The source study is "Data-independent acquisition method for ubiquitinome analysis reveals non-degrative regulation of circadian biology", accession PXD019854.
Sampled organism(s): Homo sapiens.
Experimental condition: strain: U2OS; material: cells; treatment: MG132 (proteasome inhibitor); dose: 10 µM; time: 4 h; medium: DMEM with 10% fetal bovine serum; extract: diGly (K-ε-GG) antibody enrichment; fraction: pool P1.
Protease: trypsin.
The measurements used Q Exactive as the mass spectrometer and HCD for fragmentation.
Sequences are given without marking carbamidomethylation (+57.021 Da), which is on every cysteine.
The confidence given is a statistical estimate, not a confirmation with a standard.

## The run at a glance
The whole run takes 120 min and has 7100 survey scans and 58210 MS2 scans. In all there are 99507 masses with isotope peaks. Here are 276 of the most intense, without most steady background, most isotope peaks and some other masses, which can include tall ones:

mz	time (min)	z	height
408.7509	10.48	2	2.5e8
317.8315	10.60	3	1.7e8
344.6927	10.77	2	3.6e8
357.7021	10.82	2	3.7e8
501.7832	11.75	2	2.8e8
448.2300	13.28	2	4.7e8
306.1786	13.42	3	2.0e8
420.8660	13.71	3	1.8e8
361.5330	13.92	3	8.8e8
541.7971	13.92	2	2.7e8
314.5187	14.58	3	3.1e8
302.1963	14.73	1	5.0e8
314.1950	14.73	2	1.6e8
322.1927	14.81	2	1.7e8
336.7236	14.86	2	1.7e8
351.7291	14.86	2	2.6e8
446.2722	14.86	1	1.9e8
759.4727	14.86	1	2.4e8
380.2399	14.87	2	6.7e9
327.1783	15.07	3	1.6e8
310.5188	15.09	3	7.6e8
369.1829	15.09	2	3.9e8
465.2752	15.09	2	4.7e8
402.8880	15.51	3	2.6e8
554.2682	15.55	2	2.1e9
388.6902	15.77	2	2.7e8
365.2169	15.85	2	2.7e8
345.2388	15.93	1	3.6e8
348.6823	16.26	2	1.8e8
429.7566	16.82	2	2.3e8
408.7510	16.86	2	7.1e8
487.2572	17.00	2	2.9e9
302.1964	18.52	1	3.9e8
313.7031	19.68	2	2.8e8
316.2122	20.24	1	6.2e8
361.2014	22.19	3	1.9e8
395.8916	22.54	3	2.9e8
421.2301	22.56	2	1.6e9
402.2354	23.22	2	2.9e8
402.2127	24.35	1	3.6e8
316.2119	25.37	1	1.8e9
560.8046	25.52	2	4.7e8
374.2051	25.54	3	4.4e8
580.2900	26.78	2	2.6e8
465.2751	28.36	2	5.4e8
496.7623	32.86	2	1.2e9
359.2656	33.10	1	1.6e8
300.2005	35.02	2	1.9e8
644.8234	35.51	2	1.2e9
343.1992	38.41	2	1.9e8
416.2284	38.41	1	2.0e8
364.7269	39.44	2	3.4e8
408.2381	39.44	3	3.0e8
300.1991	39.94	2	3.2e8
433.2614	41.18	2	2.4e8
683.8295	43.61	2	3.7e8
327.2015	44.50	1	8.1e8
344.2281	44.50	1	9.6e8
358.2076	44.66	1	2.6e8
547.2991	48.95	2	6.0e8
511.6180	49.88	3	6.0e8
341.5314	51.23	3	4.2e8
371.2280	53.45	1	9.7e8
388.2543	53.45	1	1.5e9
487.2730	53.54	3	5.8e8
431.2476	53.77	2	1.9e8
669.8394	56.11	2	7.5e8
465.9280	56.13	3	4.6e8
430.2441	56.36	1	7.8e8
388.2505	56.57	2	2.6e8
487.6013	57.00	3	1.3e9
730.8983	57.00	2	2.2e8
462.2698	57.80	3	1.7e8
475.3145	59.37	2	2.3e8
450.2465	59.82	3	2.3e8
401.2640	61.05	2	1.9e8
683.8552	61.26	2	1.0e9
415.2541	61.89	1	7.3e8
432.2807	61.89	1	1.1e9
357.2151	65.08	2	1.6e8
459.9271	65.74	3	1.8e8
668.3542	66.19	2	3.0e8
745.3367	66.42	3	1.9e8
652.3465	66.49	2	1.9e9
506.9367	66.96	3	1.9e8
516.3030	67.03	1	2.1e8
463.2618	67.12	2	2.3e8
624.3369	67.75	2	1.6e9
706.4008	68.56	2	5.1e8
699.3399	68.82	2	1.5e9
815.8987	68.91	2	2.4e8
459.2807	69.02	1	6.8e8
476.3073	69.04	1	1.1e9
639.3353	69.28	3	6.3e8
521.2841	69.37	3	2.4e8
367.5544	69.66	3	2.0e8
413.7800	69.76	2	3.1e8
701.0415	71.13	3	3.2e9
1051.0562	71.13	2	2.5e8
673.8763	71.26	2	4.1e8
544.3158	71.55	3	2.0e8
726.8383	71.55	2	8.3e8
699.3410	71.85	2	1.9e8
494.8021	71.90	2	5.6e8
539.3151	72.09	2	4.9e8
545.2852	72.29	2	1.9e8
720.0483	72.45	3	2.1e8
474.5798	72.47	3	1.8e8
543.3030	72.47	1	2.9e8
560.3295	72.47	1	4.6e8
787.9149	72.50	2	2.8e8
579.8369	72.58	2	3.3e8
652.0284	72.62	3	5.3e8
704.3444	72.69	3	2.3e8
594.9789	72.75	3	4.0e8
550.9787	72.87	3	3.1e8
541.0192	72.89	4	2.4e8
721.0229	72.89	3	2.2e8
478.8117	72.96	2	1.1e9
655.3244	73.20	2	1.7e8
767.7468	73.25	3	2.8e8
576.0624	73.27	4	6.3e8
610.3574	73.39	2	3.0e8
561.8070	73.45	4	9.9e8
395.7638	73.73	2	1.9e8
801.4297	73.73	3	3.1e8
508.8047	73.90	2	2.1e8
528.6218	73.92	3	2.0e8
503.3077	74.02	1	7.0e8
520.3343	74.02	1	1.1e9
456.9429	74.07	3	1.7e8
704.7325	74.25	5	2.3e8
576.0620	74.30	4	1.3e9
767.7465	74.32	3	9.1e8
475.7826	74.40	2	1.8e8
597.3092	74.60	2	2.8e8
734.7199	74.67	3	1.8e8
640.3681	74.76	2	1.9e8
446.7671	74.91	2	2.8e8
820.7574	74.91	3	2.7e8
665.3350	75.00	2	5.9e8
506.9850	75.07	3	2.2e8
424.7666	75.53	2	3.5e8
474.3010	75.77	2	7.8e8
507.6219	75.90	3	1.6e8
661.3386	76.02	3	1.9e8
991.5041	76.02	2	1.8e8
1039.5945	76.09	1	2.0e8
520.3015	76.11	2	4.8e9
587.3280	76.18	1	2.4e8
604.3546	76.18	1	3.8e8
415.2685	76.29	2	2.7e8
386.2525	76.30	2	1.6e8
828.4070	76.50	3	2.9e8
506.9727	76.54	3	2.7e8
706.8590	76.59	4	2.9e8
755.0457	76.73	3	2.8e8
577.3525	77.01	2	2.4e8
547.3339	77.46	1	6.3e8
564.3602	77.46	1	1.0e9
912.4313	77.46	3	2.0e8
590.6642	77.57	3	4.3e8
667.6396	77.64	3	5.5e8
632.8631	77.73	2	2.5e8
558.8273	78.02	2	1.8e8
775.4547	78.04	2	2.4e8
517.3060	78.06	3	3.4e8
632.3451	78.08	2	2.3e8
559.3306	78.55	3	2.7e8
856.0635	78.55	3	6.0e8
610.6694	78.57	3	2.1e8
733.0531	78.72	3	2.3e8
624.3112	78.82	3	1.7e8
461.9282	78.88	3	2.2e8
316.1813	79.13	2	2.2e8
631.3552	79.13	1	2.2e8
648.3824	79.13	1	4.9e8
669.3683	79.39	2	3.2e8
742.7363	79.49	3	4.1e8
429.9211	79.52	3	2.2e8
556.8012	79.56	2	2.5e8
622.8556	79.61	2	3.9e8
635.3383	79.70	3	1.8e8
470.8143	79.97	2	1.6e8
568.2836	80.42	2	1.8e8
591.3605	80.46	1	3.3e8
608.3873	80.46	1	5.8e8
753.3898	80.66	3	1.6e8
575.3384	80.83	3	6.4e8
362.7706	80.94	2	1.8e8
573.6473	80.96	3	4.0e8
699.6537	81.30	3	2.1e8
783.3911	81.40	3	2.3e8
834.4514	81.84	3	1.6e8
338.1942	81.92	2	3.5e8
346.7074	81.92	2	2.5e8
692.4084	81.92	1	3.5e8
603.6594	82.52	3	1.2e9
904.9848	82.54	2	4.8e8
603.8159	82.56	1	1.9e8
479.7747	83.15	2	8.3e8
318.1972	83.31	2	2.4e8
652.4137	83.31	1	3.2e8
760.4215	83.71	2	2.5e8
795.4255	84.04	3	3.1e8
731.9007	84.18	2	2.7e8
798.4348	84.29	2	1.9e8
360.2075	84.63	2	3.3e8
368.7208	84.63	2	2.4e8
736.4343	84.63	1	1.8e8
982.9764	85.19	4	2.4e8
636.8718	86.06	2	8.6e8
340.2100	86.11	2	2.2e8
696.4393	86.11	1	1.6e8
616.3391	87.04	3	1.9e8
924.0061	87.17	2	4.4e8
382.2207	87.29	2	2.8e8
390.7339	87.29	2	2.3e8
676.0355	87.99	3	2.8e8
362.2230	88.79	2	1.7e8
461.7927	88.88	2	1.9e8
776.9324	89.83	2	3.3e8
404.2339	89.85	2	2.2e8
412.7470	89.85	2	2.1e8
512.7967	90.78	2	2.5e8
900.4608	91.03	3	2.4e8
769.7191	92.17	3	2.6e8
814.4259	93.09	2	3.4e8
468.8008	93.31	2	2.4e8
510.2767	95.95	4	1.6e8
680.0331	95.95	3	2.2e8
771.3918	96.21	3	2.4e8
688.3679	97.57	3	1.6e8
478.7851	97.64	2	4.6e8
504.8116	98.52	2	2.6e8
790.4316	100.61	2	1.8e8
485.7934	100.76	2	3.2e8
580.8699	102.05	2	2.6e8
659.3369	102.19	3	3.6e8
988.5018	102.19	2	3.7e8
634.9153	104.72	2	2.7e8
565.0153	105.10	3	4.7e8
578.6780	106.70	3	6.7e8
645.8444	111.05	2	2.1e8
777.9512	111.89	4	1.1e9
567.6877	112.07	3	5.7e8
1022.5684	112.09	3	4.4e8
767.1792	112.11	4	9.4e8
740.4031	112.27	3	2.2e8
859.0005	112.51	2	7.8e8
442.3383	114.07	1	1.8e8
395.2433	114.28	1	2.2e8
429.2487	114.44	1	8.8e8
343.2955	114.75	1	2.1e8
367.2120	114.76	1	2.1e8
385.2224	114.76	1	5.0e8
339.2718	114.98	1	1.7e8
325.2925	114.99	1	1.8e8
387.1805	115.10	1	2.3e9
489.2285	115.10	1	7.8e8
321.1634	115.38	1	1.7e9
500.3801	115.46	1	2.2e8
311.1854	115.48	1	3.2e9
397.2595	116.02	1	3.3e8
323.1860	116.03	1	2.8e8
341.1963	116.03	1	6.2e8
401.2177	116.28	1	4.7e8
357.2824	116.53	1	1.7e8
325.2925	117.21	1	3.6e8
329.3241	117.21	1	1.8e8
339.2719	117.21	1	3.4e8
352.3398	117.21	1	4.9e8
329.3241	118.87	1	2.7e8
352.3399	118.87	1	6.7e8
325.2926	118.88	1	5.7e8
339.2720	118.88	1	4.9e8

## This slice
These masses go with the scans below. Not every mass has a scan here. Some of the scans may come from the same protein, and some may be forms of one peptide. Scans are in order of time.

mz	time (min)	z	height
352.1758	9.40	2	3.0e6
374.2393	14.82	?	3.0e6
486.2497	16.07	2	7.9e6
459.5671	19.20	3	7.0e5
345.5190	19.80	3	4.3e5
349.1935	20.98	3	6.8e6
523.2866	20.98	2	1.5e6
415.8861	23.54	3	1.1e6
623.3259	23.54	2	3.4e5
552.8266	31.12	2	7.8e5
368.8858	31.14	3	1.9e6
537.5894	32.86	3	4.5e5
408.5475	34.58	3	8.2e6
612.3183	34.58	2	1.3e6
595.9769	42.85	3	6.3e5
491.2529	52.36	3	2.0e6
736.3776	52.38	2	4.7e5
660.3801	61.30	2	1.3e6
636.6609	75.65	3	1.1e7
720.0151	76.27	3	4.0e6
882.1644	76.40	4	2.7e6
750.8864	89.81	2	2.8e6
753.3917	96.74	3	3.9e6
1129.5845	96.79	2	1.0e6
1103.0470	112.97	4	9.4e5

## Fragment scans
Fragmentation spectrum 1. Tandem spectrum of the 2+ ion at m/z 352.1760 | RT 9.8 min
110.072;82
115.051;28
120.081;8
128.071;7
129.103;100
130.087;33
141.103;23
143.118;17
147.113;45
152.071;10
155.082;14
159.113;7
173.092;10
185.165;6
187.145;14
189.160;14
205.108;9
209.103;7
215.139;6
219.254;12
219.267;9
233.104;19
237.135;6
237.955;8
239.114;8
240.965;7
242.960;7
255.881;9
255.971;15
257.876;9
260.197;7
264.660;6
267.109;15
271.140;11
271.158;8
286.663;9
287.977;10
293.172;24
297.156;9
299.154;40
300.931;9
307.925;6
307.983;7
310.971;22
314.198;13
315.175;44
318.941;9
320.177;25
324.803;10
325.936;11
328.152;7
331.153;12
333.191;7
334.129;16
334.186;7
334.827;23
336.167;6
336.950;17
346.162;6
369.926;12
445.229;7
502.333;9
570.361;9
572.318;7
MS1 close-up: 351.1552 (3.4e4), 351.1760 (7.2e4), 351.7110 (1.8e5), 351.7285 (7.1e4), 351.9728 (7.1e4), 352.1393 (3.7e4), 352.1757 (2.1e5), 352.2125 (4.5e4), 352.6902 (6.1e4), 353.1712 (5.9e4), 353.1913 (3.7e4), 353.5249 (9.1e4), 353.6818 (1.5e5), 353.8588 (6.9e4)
Labelled peaks: no ion series assigned
Rank 1: no peptide assigned

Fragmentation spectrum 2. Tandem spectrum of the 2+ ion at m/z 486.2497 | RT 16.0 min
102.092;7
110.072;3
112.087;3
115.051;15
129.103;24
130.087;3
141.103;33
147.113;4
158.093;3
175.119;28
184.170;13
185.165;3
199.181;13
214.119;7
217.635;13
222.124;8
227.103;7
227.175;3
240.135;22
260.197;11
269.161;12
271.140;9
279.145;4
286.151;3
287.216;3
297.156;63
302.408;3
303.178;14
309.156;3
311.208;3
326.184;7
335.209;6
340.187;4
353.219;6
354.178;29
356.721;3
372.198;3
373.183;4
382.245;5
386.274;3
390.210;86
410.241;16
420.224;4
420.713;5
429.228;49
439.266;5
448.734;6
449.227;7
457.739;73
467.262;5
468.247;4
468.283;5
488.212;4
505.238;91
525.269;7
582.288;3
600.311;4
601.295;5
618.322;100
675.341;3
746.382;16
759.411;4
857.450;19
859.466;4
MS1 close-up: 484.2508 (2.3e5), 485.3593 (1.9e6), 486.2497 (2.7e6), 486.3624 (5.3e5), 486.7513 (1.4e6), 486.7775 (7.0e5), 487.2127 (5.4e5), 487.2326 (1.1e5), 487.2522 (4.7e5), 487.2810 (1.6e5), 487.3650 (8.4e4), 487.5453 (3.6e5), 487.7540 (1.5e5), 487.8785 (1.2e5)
Labelled peaks: y1 at 175.119, y2 at 303.178, y3 at 390.210, y4 at 505.238, y5 at 618.322, b2 at 354.178, b3 at 467.262, b4 at 582.288, y1-NH3 at 158.093, y2-NH3 at 286.151, y3-H2O at 372.198, y3-NH3 at 373.183, y4-NH3 at 488.212, y5-H2O at 600.311, y5-NH3 at 601.295, a2 at 326.184, a3 at 439.266, imm(R-NH3) at 112.087
Rank 1: (-17.03)-QK(+114.04)LDSQR 90%

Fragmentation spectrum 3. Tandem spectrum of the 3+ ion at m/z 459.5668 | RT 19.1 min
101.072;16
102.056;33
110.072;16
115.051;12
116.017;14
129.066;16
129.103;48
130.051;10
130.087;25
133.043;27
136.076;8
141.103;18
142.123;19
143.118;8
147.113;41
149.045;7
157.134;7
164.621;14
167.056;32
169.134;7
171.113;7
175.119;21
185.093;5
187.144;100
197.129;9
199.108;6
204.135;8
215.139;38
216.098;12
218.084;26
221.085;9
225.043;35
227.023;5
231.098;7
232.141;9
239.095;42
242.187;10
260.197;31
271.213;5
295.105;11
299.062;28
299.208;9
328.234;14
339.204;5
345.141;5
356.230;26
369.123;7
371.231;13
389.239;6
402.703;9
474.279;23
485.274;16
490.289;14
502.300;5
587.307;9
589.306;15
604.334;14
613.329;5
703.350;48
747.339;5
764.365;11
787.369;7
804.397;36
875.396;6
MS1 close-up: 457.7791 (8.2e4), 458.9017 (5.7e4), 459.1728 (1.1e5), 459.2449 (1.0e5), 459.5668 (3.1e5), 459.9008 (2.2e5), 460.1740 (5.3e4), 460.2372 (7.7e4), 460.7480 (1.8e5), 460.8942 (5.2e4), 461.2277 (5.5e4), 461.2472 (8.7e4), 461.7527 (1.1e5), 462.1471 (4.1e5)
Labelled peaks: y1 at 147.113, y2 at 260.197, y3 at 389.239, y4 at 490.289, y5 at 604.334, y6 at 764.365, b2 at 356.230, b3 at 485.274, b4 at 613.329, y1-H2O at 129.103, y1-NH3 at 130.087, y2-H2O at 242.187, y3-H2O at 371.231, y5-NH3 at 587.307, y6-NH3 at 747.339, y7-NH3 at 875.396, b2-NH3 at 339.204, a2 at 328.234, int NTE at 345.141, imm(Q) at 101.072, imm(E) at 102.056, imm(C(cam)) at 133.043
Rank 1: K(+114.04)LEQCNTELK 99%

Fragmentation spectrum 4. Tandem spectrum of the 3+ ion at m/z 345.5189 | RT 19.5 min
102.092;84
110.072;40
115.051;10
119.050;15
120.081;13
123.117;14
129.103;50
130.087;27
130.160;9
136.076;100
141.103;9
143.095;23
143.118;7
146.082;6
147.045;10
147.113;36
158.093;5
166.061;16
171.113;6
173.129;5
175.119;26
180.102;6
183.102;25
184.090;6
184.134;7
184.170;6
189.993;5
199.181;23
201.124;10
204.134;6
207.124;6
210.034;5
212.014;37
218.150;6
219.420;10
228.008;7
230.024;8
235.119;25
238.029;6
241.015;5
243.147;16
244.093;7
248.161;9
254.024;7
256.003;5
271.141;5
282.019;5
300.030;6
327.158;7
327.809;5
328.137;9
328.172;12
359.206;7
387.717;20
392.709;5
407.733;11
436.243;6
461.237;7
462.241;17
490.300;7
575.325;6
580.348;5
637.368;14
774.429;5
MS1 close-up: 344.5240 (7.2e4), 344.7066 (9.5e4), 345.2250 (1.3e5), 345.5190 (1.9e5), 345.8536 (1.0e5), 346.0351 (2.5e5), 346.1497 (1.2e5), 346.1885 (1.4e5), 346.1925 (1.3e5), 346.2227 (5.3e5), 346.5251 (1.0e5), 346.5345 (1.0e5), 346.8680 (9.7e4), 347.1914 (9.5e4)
Labelled peaks: y1 at 147.113, y2 at 248.161, y3 at 490.300, y4 at 637.368, y5 at 774.429, y5 2+ at 387.717, y6 2+ at 436.243, y1-H2O at 129.103, y1-NH3 at 130.087, imm(H) at 110.072, imm(F) at 120.081, imm(Y) at 136.076
Rank 1: YPHFK(+114.04)TK 99%

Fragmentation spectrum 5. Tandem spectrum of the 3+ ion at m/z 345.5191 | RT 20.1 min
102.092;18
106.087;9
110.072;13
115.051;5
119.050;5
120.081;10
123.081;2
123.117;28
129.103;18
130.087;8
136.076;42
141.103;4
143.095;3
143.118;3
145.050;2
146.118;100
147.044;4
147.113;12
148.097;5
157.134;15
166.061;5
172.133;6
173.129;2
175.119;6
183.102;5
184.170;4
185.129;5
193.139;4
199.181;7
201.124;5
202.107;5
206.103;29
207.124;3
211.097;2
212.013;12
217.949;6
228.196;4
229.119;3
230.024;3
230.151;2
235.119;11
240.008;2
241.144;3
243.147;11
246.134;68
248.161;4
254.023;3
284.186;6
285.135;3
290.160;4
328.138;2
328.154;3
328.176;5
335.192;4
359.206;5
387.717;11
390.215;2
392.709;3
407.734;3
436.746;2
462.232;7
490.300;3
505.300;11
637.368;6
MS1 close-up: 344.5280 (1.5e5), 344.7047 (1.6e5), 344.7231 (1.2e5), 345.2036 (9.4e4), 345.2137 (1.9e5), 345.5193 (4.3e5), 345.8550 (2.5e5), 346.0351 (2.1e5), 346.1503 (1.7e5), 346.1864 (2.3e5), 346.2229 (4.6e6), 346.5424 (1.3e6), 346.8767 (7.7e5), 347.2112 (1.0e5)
Same precursor as scan 4. Recurring here: scan 4's y1, y2, y3, y4 and y5 2+.
Labelled peaks: y1 at 147.113, y2 at 248.161, y3 at 490.300, y4 at 637.368, y5 2+ at 387.717, y1-H2O at 129.103, y1-NH3 at 130.087, y2-H2O at 230.151, imm(H) at 110.072, imm(F) at 120.081, imm(Y) at 136.076
Rank 1: YPHFK(+114.04)TK 99%

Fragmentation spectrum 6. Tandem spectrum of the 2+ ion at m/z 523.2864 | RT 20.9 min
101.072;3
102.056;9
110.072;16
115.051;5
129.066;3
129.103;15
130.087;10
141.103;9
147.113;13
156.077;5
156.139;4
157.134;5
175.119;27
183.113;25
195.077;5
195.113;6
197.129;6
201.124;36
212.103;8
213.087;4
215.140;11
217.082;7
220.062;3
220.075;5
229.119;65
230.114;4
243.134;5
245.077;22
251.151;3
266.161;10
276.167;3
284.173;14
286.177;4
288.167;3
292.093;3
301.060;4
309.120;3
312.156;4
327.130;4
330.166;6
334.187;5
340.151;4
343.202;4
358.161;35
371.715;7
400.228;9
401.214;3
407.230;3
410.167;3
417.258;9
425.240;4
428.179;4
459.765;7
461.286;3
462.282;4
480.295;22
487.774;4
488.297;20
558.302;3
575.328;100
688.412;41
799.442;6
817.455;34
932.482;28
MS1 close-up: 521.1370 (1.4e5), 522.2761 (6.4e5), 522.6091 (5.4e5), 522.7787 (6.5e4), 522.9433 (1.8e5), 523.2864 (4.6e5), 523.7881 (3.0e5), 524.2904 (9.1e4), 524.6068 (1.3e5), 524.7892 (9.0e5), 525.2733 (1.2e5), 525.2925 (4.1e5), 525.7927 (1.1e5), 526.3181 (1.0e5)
Labelled peaks: y1 at 175.119, y2 at 417.258, y3 at 488.297, y4 at 575.328, y4 2+ at 288.167, y5 at 688.412, y6 at 817.455, y7 at 932.482, b2 at 229.119, b3 at 358.161, y2-NH3 at 400.228, y4-NH3 at 558.302, y6-H2O at 799.442, b3-H2O at 340.151, a2 at 201.124, a3 at 330.166, int EL-CO at 215.140, int DE-CO at 217.082, int EL at 243.134, int DE at 245.077, int SAK(+114.04) at 401.214, imm(E) at 102.056
Rank 1: LDELSAK(+114.04)R 99%

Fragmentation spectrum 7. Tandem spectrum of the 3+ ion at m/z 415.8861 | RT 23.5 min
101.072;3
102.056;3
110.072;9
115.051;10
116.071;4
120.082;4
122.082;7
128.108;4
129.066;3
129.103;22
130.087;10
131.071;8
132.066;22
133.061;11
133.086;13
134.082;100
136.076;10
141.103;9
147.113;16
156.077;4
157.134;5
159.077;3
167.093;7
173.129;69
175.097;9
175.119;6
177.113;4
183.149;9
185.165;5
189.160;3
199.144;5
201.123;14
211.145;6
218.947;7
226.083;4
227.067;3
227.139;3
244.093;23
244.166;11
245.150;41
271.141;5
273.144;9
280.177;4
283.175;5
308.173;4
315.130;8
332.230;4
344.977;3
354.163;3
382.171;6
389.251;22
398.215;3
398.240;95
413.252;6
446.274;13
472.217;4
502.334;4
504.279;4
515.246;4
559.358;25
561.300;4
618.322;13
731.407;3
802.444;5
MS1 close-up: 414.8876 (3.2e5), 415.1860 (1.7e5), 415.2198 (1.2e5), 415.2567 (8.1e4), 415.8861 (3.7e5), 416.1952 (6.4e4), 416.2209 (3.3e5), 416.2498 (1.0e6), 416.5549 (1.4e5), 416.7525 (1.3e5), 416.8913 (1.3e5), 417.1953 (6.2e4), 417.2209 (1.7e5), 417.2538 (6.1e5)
Labelled peaks: y1 at 147.113, y2 at 389.251, y3 at 504.279, y4 at 618.322, y5 at 731.407, y6 at 802.444, b2 at 201.123, b5 at 515.246, y1-H2O at 129.103, y1-NH3 at 130.087, a2 at 173.129, int DQA at 315.130, int NDK(+114.04) at 472.217, imm(Q) at 101.072
Rank 1: SLDQAINDK(+114.04)K 99%

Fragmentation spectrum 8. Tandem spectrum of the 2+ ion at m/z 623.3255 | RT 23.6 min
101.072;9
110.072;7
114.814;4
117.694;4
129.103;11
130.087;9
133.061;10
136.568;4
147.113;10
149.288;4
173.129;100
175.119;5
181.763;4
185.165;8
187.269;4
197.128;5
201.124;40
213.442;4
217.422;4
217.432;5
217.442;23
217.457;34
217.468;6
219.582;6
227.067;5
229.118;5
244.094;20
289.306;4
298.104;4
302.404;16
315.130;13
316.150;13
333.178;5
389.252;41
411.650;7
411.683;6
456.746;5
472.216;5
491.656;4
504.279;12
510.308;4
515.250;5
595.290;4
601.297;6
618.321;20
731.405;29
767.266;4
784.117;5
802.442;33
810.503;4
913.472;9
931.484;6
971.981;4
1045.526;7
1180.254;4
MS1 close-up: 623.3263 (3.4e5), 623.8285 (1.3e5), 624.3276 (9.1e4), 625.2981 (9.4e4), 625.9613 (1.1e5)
The same neutral mass as scan 7, at another charge and at about the same time. Recurring here: scan 7's b2, b5, y1, y2, y3, y4, y5 and y6.
Labelled peaks: y1 at 147.113, y2 at 389.252, y3 at 504.279, y4 at 618.321, y5 at 731.405, y6 at 802.442, y8 at 1045.526, b2 at 201.124, b3 at 316.150, b5 at 515.250, y1-H2O at 129.103, y1-NH3 at 130.087, y4-NH3 at 601.297, y7-NH3 at 913.472, y7-H2O 2+ at 456.746, a2 at 173.129, int LD at 229.118, int DQ at 244.094, int DQA at 315.130, int NDK(+114.04) at 472.216, imm(Q) at 101.072
Rank 1: SLDQAINDK(+114.04)K 99%

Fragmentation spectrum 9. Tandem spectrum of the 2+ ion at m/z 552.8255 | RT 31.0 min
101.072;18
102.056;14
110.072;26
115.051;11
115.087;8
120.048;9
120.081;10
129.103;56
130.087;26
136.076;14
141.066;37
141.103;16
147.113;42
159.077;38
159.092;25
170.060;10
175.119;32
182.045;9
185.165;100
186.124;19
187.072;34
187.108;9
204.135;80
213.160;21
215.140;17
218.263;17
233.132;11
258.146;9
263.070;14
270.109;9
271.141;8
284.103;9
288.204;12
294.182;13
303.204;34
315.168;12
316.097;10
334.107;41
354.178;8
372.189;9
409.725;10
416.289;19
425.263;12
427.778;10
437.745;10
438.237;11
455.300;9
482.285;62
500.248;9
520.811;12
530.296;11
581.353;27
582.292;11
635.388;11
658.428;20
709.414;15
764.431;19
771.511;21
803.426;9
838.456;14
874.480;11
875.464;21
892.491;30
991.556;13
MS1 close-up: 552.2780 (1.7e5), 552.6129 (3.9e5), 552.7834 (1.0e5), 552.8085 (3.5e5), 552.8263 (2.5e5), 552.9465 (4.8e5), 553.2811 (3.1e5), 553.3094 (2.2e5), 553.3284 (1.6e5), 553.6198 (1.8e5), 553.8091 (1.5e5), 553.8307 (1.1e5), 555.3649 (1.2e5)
Labelled peaks: y1 at 147.113, y2 at 294.182, y4 at 635.388, y5 at 764.431, y6 at 892.491, y7 at 991.556, b2 at 213.160, y1-H2O at 129.103, y1-NH3 at 130.087, y6-H2O at 874.480, y6-NH3 at 875.464, y6-H2O 2+ at 437.745, y6-NH3 2+ at 438.237, a2 at 185.165, int QEK(+114.04) at 500.248, imm(Q) at 101.072, imm(E) at 102.056, imm(F) at 120.081
Rank 1: IVQEK(+114.04)VFK 99%

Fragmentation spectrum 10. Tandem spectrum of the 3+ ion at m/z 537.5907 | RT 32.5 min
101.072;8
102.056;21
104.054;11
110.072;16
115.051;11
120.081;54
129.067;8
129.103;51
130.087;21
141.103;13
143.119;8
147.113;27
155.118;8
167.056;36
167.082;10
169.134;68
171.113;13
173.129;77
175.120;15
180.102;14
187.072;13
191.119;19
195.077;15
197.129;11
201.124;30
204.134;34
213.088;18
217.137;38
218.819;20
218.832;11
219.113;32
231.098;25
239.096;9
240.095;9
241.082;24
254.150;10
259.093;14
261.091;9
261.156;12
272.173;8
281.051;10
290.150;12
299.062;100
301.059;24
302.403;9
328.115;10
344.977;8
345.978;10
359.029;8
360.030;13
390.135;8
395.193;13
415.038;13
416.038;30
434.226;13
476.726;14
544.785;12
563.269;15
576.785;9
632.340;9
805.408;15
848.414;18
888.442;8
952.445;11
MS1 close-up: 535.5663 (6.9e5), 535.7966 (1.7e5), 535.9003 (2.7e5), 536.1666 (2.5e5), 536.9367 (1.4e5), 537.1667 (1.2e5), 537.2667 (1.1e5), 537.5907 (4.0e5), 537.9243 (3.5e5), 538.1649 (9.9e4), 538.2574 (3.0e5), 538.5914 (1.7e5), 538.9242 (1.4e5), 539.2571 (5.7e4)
Labelled peaks: y1 at 147.113, y2 at 204.134, y4 at 434.226, y5 at 563.269, y6 at 805.408, y7 at 952.445, y7 2+ at 476.726, y9 2+ at 576.785, b2 at 259.093, y1-H2O at 129.103, y1-NH3 at 130.087, y7-CH4SO at 888.442, y9-CH4SO 2+ at 544.785, b2-H2O at 241.082, b3-H2O at 328.115, a1 at 102.056, a2 at 231.098, imm(M) at 104.054
Rank 1: EESISLM(+15.99)K(+114.04)ETEGK 99%

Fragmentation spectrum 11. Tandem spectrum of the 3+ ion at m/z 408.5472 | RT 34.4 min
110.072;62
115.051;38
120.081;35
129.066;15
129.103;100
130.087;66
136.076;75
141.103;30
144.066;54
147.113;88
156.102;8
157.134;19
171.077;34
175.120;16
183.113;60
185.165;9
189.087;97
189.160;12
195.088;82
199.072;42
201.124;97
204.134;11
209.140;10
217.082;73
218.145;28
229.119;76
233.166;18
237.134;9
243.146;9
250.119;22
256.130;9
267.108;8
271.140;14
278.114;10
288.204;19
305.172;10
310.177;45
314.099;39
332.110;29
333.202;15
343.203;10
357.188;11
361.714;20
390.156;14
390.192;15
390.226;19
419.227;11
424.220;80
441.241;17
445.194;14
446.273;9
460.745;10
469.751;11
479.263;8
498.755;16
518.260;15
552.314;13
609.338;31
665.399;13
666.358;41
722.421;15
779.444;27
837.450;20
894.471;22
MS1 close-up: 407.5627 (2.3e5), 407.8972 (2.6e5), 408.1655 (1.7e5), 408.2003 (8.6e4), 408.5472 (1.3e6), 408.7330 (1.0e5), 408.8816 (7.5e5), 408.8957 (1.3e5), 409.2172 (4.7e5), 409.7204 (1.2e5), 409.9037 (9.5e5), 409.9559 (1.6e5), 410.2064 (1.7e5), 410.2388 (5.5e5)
Labelled peaks: y1 at 147.113, y2 at 310.177, y3 at 424.220, y4 at 666.358, y5 at 779.444, y5 2+ at 390.226, y6 at 894.471, b2 at 229.119, b4 at 445.194, y1-H2O at 129.103, y1-NH3 at 130.087, a2 at 201.124, int DTD-H2O at 314.099, int DTD at 332.110, imm(Y) at 136.076
Rank 1: LDTDLK(+114.04)NYK 99%

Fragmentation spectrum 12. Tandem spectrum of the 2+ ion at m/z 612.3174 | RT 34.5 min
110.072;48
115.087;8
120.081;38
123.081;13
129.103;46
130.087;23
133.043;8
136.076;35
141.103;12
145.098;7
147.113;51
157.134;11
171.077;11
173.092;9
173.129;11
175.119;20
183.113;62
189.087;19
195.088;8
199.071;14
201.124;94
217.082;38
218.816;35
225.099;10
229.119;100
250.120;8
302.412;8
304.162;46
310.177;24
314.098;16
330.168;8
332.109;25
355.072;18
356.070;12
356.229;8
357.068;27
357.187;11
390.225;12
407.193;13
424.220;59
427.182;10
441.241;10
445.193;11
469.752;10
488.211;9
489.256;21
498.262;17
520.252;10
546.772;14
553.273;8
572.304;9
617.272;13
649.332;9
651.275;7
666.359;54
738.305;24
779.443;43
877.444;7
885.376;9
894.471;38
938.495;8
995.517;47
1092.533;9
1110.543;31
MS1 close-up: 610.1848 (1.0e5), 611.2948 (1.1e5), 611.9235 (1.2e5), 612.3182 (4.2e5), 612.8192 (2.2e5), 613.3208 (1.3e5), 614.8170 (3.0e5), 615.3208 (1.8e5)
The same neutral mass as scan 11, in a different charge state and at about the same time. Recurring here: scan 11's b4, y1, y2, y3, y4, y5, y5 2+ and y6.
Labelled peaks: y1 at 147.113, y2 at 310.177, y3 at 424.220, y4 at 666.359, y5 at 779.443, y5 2+ at 390.225, y6 at 894.471, y7 at 995.517, y7 2+ at 498.262, y8 at 1110.543, b2 at 229.119, b3 at 330.168, b4 at 445.193, y1-H2O at 129.103, y1-NH3 at 130.087, y3-NH3 at 407.193, y4-NH3 at 649.332, y6-NH3 at 877.444, y7-H2O 2+ at 489.256, y8-H2O at 1092.533, y8-H2O 2+ at 546.772, b4-H2O at 427.182, a2 at 201.124, int DT-CO at 189.087, int DT-H2O at 199.071, int DT at 217.082, int DTD-H2O at 314.098, int DTD at 332.109, int LK(+114.04) at 356.229, int K(+114.04)N at 357.187, int K(+114.04)NY at 520.252, int TDLK(+114.04) at 572.304, imm(Y) at 136.076
Rank 1: LDTDLK(+114.04)NYK 99%

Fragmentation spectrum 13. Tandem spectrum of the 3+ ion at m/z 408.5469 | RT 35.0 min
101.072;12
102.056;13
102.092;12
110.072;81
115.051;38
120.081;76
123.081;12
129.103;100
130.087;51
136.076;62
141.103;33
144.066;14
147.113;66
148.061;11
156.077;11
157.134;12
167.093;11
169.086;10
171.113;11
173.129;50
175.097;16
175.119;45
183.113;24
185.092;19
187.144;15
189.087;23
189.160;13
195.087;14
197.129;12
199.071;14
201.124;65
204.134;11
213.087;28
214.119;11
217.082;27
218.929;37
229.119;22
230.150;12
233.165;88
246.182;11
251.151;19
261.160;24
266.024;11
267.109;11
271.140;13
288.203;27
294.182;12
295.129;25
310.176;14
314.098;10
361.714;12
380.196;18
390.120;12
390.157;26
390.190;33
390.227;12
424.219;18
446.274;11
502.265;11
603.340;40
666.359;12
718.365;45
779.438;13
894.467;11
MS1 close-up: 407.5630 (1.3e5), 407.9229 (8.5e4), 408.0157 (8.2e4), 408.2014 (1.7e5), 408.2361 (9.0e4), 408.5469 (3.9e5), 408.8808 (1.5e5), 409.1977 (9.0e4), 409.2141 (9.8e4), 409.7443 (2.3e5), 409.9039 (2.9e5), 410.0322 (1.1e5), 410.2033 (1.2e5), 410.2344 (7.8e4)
Same precursor as scan 11. Shared peaks include scan 11's b2, y1, y2, y3, y4, y5, y5 2+ and y6.
Labelled peaks: y1 at 147.113, y2 at 310.176, y3 at 424.219, y4 at 666.359, y5 at 779.438, y5 2+ at 390.227, y6 at 894.467, b2 at 229.119, y1-H2O at 129.103, y1-NH3 at 130.087, a2 at 201.124, imm(Y) at 136.076
Rank 1: LDTDLK(+114.04)NYK 99%

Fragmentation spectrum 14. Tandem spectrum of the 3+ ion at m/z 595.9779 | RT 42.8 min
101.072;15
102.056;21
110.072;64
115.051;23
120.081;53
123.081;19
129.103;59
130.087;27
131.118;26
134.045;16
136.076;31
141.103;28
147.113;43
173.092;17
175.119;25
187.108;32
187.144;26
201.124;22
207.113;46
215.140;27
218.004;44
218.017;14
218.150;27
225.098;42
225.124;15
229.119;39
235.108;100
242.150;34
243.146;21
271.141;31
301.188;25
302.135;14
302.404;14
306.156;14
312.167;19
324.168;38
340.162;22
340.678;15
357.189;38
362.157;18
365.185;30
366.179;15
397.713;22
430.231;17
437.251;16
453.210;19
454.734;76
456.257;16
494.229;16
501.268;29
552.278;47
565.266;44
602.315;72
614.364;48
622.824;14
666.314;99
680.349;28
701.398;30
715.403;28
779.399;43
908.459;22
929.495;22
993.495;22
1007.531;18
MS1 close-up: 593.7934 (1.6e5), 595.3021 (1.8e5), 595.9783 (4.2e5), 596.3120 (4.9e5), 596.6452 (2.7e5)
Labelled peaks: y1 at 147.113, y2 at 218.150, y3 at 365.185, y4 at 494.229, y5 at 565.266, y6 at 666.314, y7 at 779.399, y9 at 993.495, b2 at 357.189, b3 at 456.257, b5 at 680.349, b5 2+ at 340.678, b7 at 908.459, b7 2+ at 454.734, b8 at 1007.531, y1-H2O at 129.103, y1-NH3 at 130.087, y2-NH3 at 201.124, y3-CH4SO at 301.188, y4-CH4SO at 430.231, y5-CH4SO at 501.268, y6-CH4SO at 602.315, y7-CH4SO at 715.403, y9-CH4SO at 929.495, b2-NH3 at 340.162, int TAE at 302.135, int VSH-H2O at 306.156, int VSH at 324.168, int HID at 366.179, int VSHI at 437.251, int SHID at 453.210, imm(E) at 102.056, imm(H) at 110.072
Rank 1: NK(+114.04)VSHIDVITAEM(+15.99)AK 99%

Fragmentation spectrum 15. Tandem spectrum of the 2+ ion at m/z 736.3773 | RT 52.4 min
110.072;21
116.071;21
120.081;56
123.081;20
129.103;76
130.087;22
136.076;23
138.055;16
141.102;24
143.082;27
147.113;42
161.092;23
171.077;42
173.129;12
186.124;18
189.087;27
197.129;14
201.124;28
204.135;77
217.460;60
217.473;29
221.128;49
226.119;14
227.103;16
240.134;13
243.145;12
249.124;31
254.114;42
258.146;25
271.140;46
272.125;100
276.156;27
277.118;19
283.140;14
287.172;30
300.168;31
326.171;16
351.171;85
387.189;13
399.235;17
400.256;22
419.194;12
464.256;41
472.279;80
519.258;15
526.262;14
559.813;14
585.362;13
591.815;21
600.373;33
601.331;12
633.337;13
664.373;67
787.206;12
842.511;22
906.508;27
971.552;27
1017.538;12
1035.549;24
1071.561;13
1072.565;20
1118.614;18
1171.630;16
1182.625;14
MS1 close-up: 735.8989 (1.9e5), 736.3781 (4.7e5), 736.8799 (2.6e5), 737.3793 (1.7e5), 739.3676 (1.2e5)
Labelled peaks: y1 at 147.113, y2 at 204.135, y3 at 351.171, y4 at 464.256, y6 at 664.373, y7 at 906.508, y8 at 1035.549, y9 at 1182.625, y9 2+ at 591.815, b2 at 189.087, y1-H2O at 129.103, y1-NH3 at 130.087, y2-H2O at 186.124, y3-CH4SO at 287.172, y4-CH4SO at 400.256, y6-CH4SO at 600.373, y7-CH4SO at 842.511, y8-CH4SO at 971.552, y8-H2O at 1017.538, y9-CH4SO 2+ at 559.813, y10-H2O 2+ at 633.337, b2-H2O at 171.077, b3-H2O at 272.125, b4-H2O at 419.194, a2 at 161.092, int FEK(+114.04) at 519.258, imm(F) at 120.081
Rank 1: STTFEK(+114.04)SLLM(+15.99)GK 99%

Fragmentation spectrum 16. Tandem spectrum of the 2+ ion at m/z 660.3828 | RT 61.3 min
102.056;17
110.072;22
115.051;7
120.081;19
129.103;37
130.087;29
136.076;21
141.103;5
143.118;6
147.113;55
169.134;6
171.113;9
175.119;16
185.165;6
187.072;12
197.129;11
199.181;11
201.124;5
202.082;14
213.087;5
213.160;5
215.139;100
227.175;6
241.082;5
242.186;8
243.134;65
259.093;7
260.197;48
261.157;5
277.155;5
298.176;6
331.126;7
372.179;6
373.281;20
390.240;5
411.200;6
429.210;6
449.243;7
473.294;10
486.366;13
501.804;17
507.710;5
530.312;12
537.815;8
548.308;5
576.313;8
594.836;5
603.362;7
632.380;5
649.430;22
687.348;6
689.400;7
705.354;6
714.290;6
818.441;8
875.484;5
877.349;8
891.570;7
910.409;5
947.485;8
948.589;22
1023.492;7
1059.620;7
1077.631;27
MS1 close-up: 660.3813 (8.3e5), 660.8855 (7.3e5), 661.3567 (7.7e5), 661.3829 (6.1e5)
Labelled peaks: y1 at 147.113, y2 at 260.197, y3 at 373.281, y4 at 486.366, y5 at 649.430, y6 at 891.570, y7 at 948.589, y8 at 1077.631, b2 at 243.134, b3 at 372.179, b7 at 947.485, y1-H2O at 129.103, y1-NH3 at 130.087, y2-H2O at 242.186, y8-H2O at 1059.620, y8-H2O 2+ at 530.312, y9-H2O 2+ at 594.836, a2 at 215.139, int EG at 187.072, int LI-CO at 199.181, int LI at 227.175, int EE-H2O at 241.082, int EE at 259.093, int YL at 277.155, int YLI at 390.240, int EGK(+114.04)-H2O at 411.200, int EGK(+114.04) at 429.210, int GK(+114.04)YL at 576.313, int K(+114.04)YLI at 632.380, imm(E) at 102.056, imm(Y) at 136.076
Rank 1: LEEGK(+114.04)YLILK 99%

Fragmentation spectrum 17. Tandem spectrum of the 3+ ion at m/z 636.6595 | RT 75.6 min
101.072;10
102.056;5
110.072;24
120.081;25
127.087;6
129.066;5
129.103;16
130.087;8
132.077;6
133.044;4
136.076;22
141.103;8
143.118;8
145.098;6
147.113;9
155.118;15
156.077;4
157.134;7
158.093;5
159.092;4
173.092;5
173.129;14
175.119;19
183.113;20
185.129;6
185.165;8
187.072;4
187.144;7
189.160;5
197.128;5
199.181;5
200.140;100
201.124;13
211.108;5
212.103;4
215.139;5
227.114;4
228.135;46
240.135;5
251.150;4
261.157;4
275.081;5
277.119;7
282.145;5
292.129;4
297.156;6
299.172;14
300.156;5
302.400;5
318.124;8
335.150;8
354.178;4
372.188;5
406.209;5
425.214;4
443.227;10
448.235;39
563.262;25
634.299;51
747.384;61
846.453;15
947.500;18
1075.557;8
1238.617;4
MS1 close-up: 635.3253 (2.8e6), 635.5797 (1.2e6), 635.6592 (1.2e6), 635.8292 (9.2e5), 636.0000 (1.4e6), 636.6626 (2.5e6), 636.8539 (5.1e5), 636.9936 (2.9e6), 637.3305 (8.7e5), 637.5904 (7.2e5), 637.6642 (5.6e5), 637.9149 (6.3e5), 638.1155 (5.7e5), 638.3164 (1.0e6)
Labelled peaks: y1 at 175.119, y2 at 335.150, y3 at 448.235, y4 at 563.262, y5 at 634.299, y6 at 747.384, y7 at 846.453, y8 at 947.500, y9 at 1075.557, y10 at 1238.617, b2 at 228.135, b3 at 299.172, y1-NH3 at 158.093, y2-NH3 at 318.124, b2-NH3 at 211.108, b3-NH3 at 282.145, a2 at 200.140, int LA-CO at 157.134, int TV-CO at 173.129, int TV-H2O at 183.113, int LA at 185.129, int AD at 187.072, int TV at 201.124, int YQ at 292.129, int IAD at 300.156, int EK(+114.04)-H2O at 354.178, int EK(+114.04) at 372.188, int K(+114.04)Y at 406.209, int AEK(+114.04)-H2O at 425.214, int AEK(+114.04) at 443.227, imm(Q) at 101.072, imm(E) at 102.056, imm(C(cam)) at 133.044, imm(Y) at 136.076
Rank 1: NLAEK(+114.04)YQTVIADICR 99%

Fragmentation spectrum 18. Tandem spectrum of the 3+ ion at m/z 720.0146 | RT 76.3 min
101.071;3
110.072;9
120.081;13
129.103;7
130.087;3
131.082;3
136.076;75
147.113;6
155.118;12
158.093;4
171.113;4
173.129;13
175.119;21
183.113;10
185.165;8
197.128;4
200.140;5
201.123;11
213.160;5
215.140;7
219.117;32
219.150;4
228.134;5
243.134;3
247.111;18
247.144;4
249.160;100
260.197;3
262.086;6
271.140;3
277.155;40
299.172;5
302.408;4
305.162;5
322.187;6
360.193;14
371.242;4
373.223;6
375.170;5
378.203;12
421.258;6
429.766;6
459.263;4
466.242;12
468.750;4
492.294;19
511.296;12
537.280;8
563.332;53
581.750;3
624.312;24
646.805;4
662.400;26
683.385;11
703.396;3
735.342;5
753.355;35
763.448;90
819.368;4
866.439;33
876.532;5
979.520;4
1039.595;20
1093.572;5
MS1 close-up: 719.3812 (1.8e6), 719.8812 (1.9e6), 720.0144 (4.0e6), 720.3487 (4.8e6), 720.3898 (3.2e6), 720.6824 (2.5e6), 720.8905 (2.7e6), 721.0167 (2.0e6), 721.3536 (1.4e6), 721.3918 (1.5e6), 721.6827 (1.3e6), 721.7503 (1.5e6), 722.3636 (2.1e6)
Labelled peaks: y1 at 175.119, y4 at 466.242, y5 at 537.280, y6 at 624.312, y7 at 753.355, y8 at 866.439, y9 at 979.520, y10 at 1093.572, b2 at 247.111, b6 at 819.368, b10 2+ at 646.805, y1-NH3 at 158.093, y7-H2O at 735.342, b2-CH4SO at 183.113, b9-NH3 2+ at 581.750, a2 at 219.117, int M(+15.99)NL at 375.170, imm(F) at 120.081
Rank 1: M(+15.99)VTK(+114.04)NDVM(+15.99)NLLESAGFSR 98%

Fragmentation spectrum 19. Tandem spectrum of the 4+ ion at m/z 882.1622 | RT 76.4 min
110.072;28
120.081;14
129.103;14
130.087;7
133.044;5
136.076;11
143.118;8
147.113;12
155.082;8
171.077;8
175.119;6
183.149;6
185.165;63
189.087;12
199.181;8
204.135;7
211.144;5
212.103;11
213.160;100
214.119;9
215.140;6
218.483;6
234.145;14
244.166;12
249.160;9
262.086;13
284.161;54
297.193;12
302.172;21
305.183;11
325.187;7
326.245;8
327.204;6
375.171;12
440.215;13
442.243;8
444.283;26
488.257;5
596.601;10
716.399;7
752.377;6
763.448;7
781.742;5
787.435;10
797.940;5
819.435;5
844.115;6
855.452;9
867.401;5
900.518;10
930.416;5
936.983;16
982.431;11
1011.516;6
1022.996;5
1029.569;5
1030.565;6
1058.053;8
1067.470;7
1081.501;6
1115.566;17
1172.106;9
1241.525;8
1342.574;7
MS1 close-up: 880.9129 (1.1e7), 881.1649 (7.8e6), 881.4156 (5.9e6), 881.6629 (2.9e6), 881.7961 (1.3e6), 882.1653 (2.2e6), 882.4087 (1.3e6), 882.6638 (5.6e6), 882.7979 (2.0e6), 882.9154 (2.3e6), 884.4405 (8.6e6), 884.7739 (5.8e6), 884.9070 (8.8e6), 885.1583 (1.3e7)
Labelled peaks: y1 at 147.113, y3 at 305.183, y4 at 442.243, y6 at 752.377, y7 at 867.401, y8 at 982.431, y9 at 1081.501, y10 at 1241.525, y11 at 1342.574, y28 3+ at 1067.470, b2 at 213.160, b3 at 326.245, y1-H2O at 129.103, y1-NH3 at 130.087, a2 at 185.165, int PGG at 212.103, int IPGG at 325.187, int PGGID at 440.215, imm(H) at 110.072, imm(F) at 120.081, imm(C(cam)) at 133.044, imm(Y) at 136.076
Rank 1: LVIPGGIDTSTHFHQTFM(+15.99)NATCVDDFYHGTK 90%

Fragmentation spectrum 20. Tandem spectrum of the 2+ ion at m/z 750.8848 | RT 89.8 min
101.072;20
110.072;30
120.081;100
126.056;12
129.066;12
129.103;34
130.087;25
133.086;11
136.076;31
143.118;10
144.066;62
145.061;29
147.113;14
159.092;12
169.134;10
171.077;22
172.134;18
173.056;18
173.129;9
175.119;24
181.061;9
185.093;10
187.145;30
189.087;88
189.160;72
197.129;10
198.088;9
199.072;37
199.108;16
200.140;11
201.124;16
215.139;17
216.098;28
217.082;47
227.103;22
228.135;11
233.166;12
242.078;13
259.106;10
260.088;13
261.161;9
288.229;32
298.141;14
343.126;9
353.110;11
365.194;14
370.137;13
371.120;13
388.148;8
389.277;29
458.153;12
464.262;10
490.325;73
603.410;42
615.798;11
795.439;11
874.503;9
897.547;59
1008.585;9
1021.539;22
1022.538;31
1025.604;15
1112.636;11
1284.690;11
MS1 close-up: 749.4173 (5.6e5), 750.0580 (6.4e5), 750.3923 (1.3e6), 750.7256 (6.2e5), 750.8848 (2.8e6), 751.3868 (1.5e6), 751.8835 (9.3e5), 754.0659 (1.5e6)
Labelled peaks: no ion series assigned
Rank 1: no reliable match

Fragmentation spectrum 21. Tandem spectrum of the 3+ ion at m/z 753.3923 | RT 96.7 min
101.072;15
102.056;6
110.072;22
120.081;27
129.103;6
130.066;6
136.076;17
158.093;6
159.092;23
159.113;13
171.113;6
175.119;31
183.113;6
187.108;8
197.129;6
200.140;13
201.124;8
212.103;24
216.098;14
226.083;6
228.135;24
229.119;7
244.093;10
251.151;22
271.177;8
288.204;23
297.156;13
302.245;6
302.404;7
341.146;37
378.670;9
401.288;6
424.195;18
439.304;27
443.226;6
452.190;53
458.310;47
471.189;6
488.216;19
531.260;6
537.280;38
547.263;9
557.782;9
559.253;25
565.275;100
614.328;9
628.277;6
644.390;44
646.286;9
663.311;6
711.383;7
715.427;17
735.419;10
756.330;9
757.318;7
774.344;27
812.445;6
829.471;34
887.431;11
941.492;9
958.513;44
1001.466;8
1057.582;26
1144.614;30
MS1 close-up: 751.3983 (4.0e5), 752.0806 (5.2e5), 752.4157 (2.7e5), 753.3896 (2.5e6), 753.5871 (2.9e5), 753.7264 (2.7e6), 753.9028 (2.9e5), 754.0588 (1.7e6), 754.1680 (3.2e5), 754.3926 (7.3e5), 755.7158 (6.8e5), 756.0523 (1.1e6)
Labelled peaks: y1 at 175.119, y2 at 288.204, y3 at 401.288, y4 at 458.310, y5 at 644.390, y6 at 715.427, y7 at 829.471, y8 at 958.513, y9 at 1057.582, y10 at 1144.614, b2 at 212.103, b3 at 341.146, b4 at 488.216, b5 at 559.253, b6 at 646.286, b7 at 774.344, b8 at 887.431, b9 at 1001.466, y1-NH3 at 158.093, y2-NH3 at 271.177, y7-NH3 at 812.445, y8-NH3 at 941.492, b4-NH3 at 471.189, b6-H2O at 628.277, b7-H2O at 756.330, b7-NH3 at 757.318, a5 at 531.260, int SV-CO at 159.113, int GI at 171.113, int LS-H2O at 183.113, int SV at 187.108, int IN-CO at 200.140, int LS at 201.124, int SQ at 216.098, int NE-H2O at 226.083, int IN at 228.135, int VE at 229.119, int NE at 244.093, int SQIN at 443.226, imm(Q) at 101.072, imm(E) at 102.056, imm(F) at 120.081, imm(W) at 159.092
Rank 1: PNEFASQINLSVENAWGILR 99%

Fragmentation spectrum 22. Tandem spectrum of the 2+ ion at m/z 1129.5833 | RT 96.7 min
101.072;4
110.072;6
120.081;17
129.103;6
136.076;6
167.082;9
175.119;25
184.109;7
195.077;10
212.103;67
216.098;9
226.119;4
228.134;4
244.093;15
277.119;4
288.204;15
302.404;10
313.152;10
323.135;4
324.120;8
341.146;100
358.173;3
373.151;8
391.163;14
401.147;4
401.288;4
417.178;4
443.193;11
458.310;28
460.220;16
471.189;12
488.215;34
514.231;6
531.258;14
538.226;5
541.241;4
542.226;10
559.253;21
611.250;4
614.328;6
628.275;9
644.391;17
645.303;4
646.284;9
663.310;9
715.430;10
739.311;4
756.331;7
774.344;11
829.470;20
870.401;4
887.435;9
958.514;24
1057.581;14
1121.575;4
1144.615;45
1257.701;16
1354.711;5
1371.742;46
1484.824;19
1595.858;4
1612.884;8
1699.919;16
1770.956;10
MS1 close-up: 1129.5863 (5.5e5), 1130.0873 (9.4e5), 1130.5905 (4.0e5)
The same neutral mass as scan 21, in a different charge state and at about the same time. Recurring here: that scan's y3, y4, y5, y6, y7, y8, y9 and y10.
Labelled peaks: y1 at 175.119, y2 at 288.204, y3 at 401.288, y4 at 458.310, y5 at 644.391, y6 at 715.430, y7 at 829.470, y8 at 958.514, y9 at 1057.581, y10 at 1144.615, y11 at 1257.701, y12 at 1371.742, y13 at 1484.824, y14 at 1612.884, y15 at 1699.919, y16 at 1770.956, b2 at 212.103, b3 at 341.146, b4 at 488.215, b5 at 559.253, b6 at 646.284, b7 at 774.344, b8 at 887.435, y12-NH3 at 1354.711, y14-NH3 at 1595.858, b2-NH3 at 195.077, b3-H2O at 323.135, b3-NH3 at 324.120, b4-NH3 at 471.189, b5-H2O at 541.241, b5-NH3 at 542.226, b6-H2O at 628.275, b7-H2O at 756.331, b8-NH3 at 870.401, a2 at 184.109, a3 at 313.152, a4 at 460.220, a5 at 531.258, int SQ at 216.098, int IN at 228.134, int NE at 244.093, int EF at 277.119, int NEF-H2O at 373.151, int NEF at 391.163, imm(Q) at 101.072, imm(F) at 120.081
Rank 1: PNEFASQINLSVENAWGILR 90%; else NPEFASQINLSVENAWGILR 10%

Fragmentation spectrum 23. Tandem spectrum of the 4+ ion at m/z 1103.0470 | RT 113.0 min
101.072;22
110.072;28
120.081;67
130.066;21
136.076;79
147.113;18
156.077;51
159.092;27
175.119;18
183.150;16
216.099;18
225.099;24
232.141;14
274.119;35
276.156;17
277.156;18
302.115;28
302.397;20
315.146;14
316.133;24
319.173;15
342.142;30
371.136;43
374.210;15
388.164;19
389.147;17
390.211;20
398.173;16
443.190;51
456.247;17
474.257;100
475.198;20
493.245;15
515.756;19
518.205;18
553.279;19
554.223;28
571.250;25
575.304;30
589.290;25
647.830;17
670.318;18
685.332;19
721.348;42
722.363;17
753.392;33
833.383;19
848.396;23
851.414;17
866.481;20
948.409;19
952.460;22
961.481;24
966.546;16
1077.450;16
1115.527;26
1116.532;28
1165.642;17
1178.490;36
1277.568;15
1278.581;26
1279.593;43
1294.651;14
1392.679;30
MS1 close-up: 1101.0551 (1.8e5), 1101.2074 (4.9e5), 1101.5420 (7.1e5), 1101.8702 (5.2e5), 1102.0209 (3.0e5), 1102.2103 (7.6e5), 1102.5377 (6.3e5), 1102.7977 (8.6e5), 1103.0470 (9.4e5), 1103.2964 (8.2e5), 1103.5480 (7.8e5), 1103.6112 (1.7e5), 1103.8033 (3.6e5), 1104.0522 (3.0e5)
Labelled peaks: y1 at 156.077, y3 at 342.142, y4 at 443.190, y5 at 571.250, y6 at 670.318, y7 at 833.383, y8 at 948.409, y9 at 1077.450, y10 at 1178.490, y11 at 1277.568, b2 at 225.099, b3 at 388.164, b4 at 475.198, b6 at 685.332, b7 at 848.396, b8 at 961.481, b11 at 1294.651, b11 2+ at 647.830, b12 2+ at 721.348, y5-NH3 at 554.223, y17-NH3 2+ at 952.460, b9-H2O 2+ at 515.756, b10-H2O 2+ at 589.290, int SQ at 216.099, int SW at 274.119, int IY at 277.156, int WQ at 315.146, int PIY at 374.210, imm(Q) at 101.072, imm(H) at 110.072, imm(F) at 120.081, imm(Y) at 136.076, imm(W) at 159.092, y11 13C at 1278.581, y11 13C2 at 1279.593
Rank 1: SHYSPIYLSFVM(+15.99)LLAALSWQYLTTLSQVTEDYVQTGEH at M+2 85%; else something unlisted 15%

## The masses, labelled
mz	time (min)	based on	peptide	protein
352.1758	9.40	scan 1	unassigned	-
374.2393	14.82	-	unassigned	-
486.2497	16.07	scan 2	(-17.03)-QK(+114.04)LDSQR	EIF3D
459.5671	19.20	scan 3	K(+114.04)LEQCNTELK	SMC3
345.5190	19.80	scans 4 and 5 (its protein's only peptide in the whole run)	YPHFK(+114.04)TK	EPHX1 (rests on one peptide)
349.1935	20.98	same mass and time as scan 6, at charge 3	LDELSAK(+114.04)R	SMC3
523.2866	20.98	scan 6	LDELSAK(+114.04)R	SMC3
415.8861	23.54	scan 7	SLDQAINDK(+114.04)K	SMC3
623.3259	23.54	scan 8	SLDQAINDK(+114.04)K	SMC3
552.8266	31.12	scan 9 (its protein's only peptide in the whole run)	IVQEK(+114.04)VFK	IGBP1C (or a close relative) (rests on one peptide)
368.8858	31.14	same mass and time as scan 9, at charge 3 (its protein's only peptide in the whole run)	IVQEK(+114.04)VFK	IGBP1C (or a close relative) (rests on one peptide)
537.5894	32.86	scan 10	EESISLM(+15.99)K(+114.04)ETEGK	SMC3
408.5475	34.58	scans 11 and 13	LDTDLK(+114.04)NYK	GPS1
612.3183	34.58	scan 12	LDTDLK(+114.04)NYK	GPS1
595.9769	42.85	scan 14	NK(+114.04)VSHIDVITAEM(+15.99)AK	SMC3
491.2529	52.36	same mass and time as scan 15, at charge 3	STTFEK(+114.04)SLLM(+15.99)GK	GPS1
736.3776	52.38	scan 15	STTFEK(+114.04)SLLM(+15.99)GK	GPS1
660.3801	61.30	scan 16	LEEGK(+114.04)YLILK	EIF3D
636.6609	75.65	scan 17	NLAEK(+114.04)YQTVIADICR	FDFT1
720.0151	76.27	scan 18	M(+15.99)VTK(+114.04)NDVM(+15.99)NLLESAGFSR	SMC3
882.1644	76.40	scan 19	LVIPGGIDTSTHFHQTFM(+15.99)NATCVDDFYHGTK	DPYSL5
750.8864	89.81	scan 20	unassigned	-
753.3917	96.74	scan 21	PNEFASQINLSVENAWGILR	EIF3D
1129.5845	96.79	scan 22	PNEFASQINLSVENAWGILR	EIF3D
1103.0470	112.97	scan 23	SHYSPIYLSFVM(+15.99)LLAALSWQYLTTLSQVTEDYVQTGEH at M+2	FDFT1

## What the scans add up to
- Scans 2, 16, 21 and 22: 3 peptides of Eukaryotic translation initiation factor 3 subunit D (EIF3D, O15371). These scans cover residues 411-417, 473-492 and 501-510 of its 548 residues.
- Scans 3, 6, 7, 8, 10, 14 and 18: 6 peptides of Structural maintenance of chromosomes protein 3 (SMC3, Q9UQE7). These scans cover residues 115-132, 173-185, 239-246, 401-410, 968-977 and 1193-1207 of its 1217 residues.
- Scans 11, 12, 13 and 15: 2 peptides of COP9 signalosome complex subunit 1 (GPS1, Q13098). These scans cover residues 145-153 and 433-444 of its 491 residues.
- Scans 17 and 23: 2 peptides of Squalene synthase (FDFT1, P37268). These scans cover residues 134-148 and 380-417 of its 417 residues.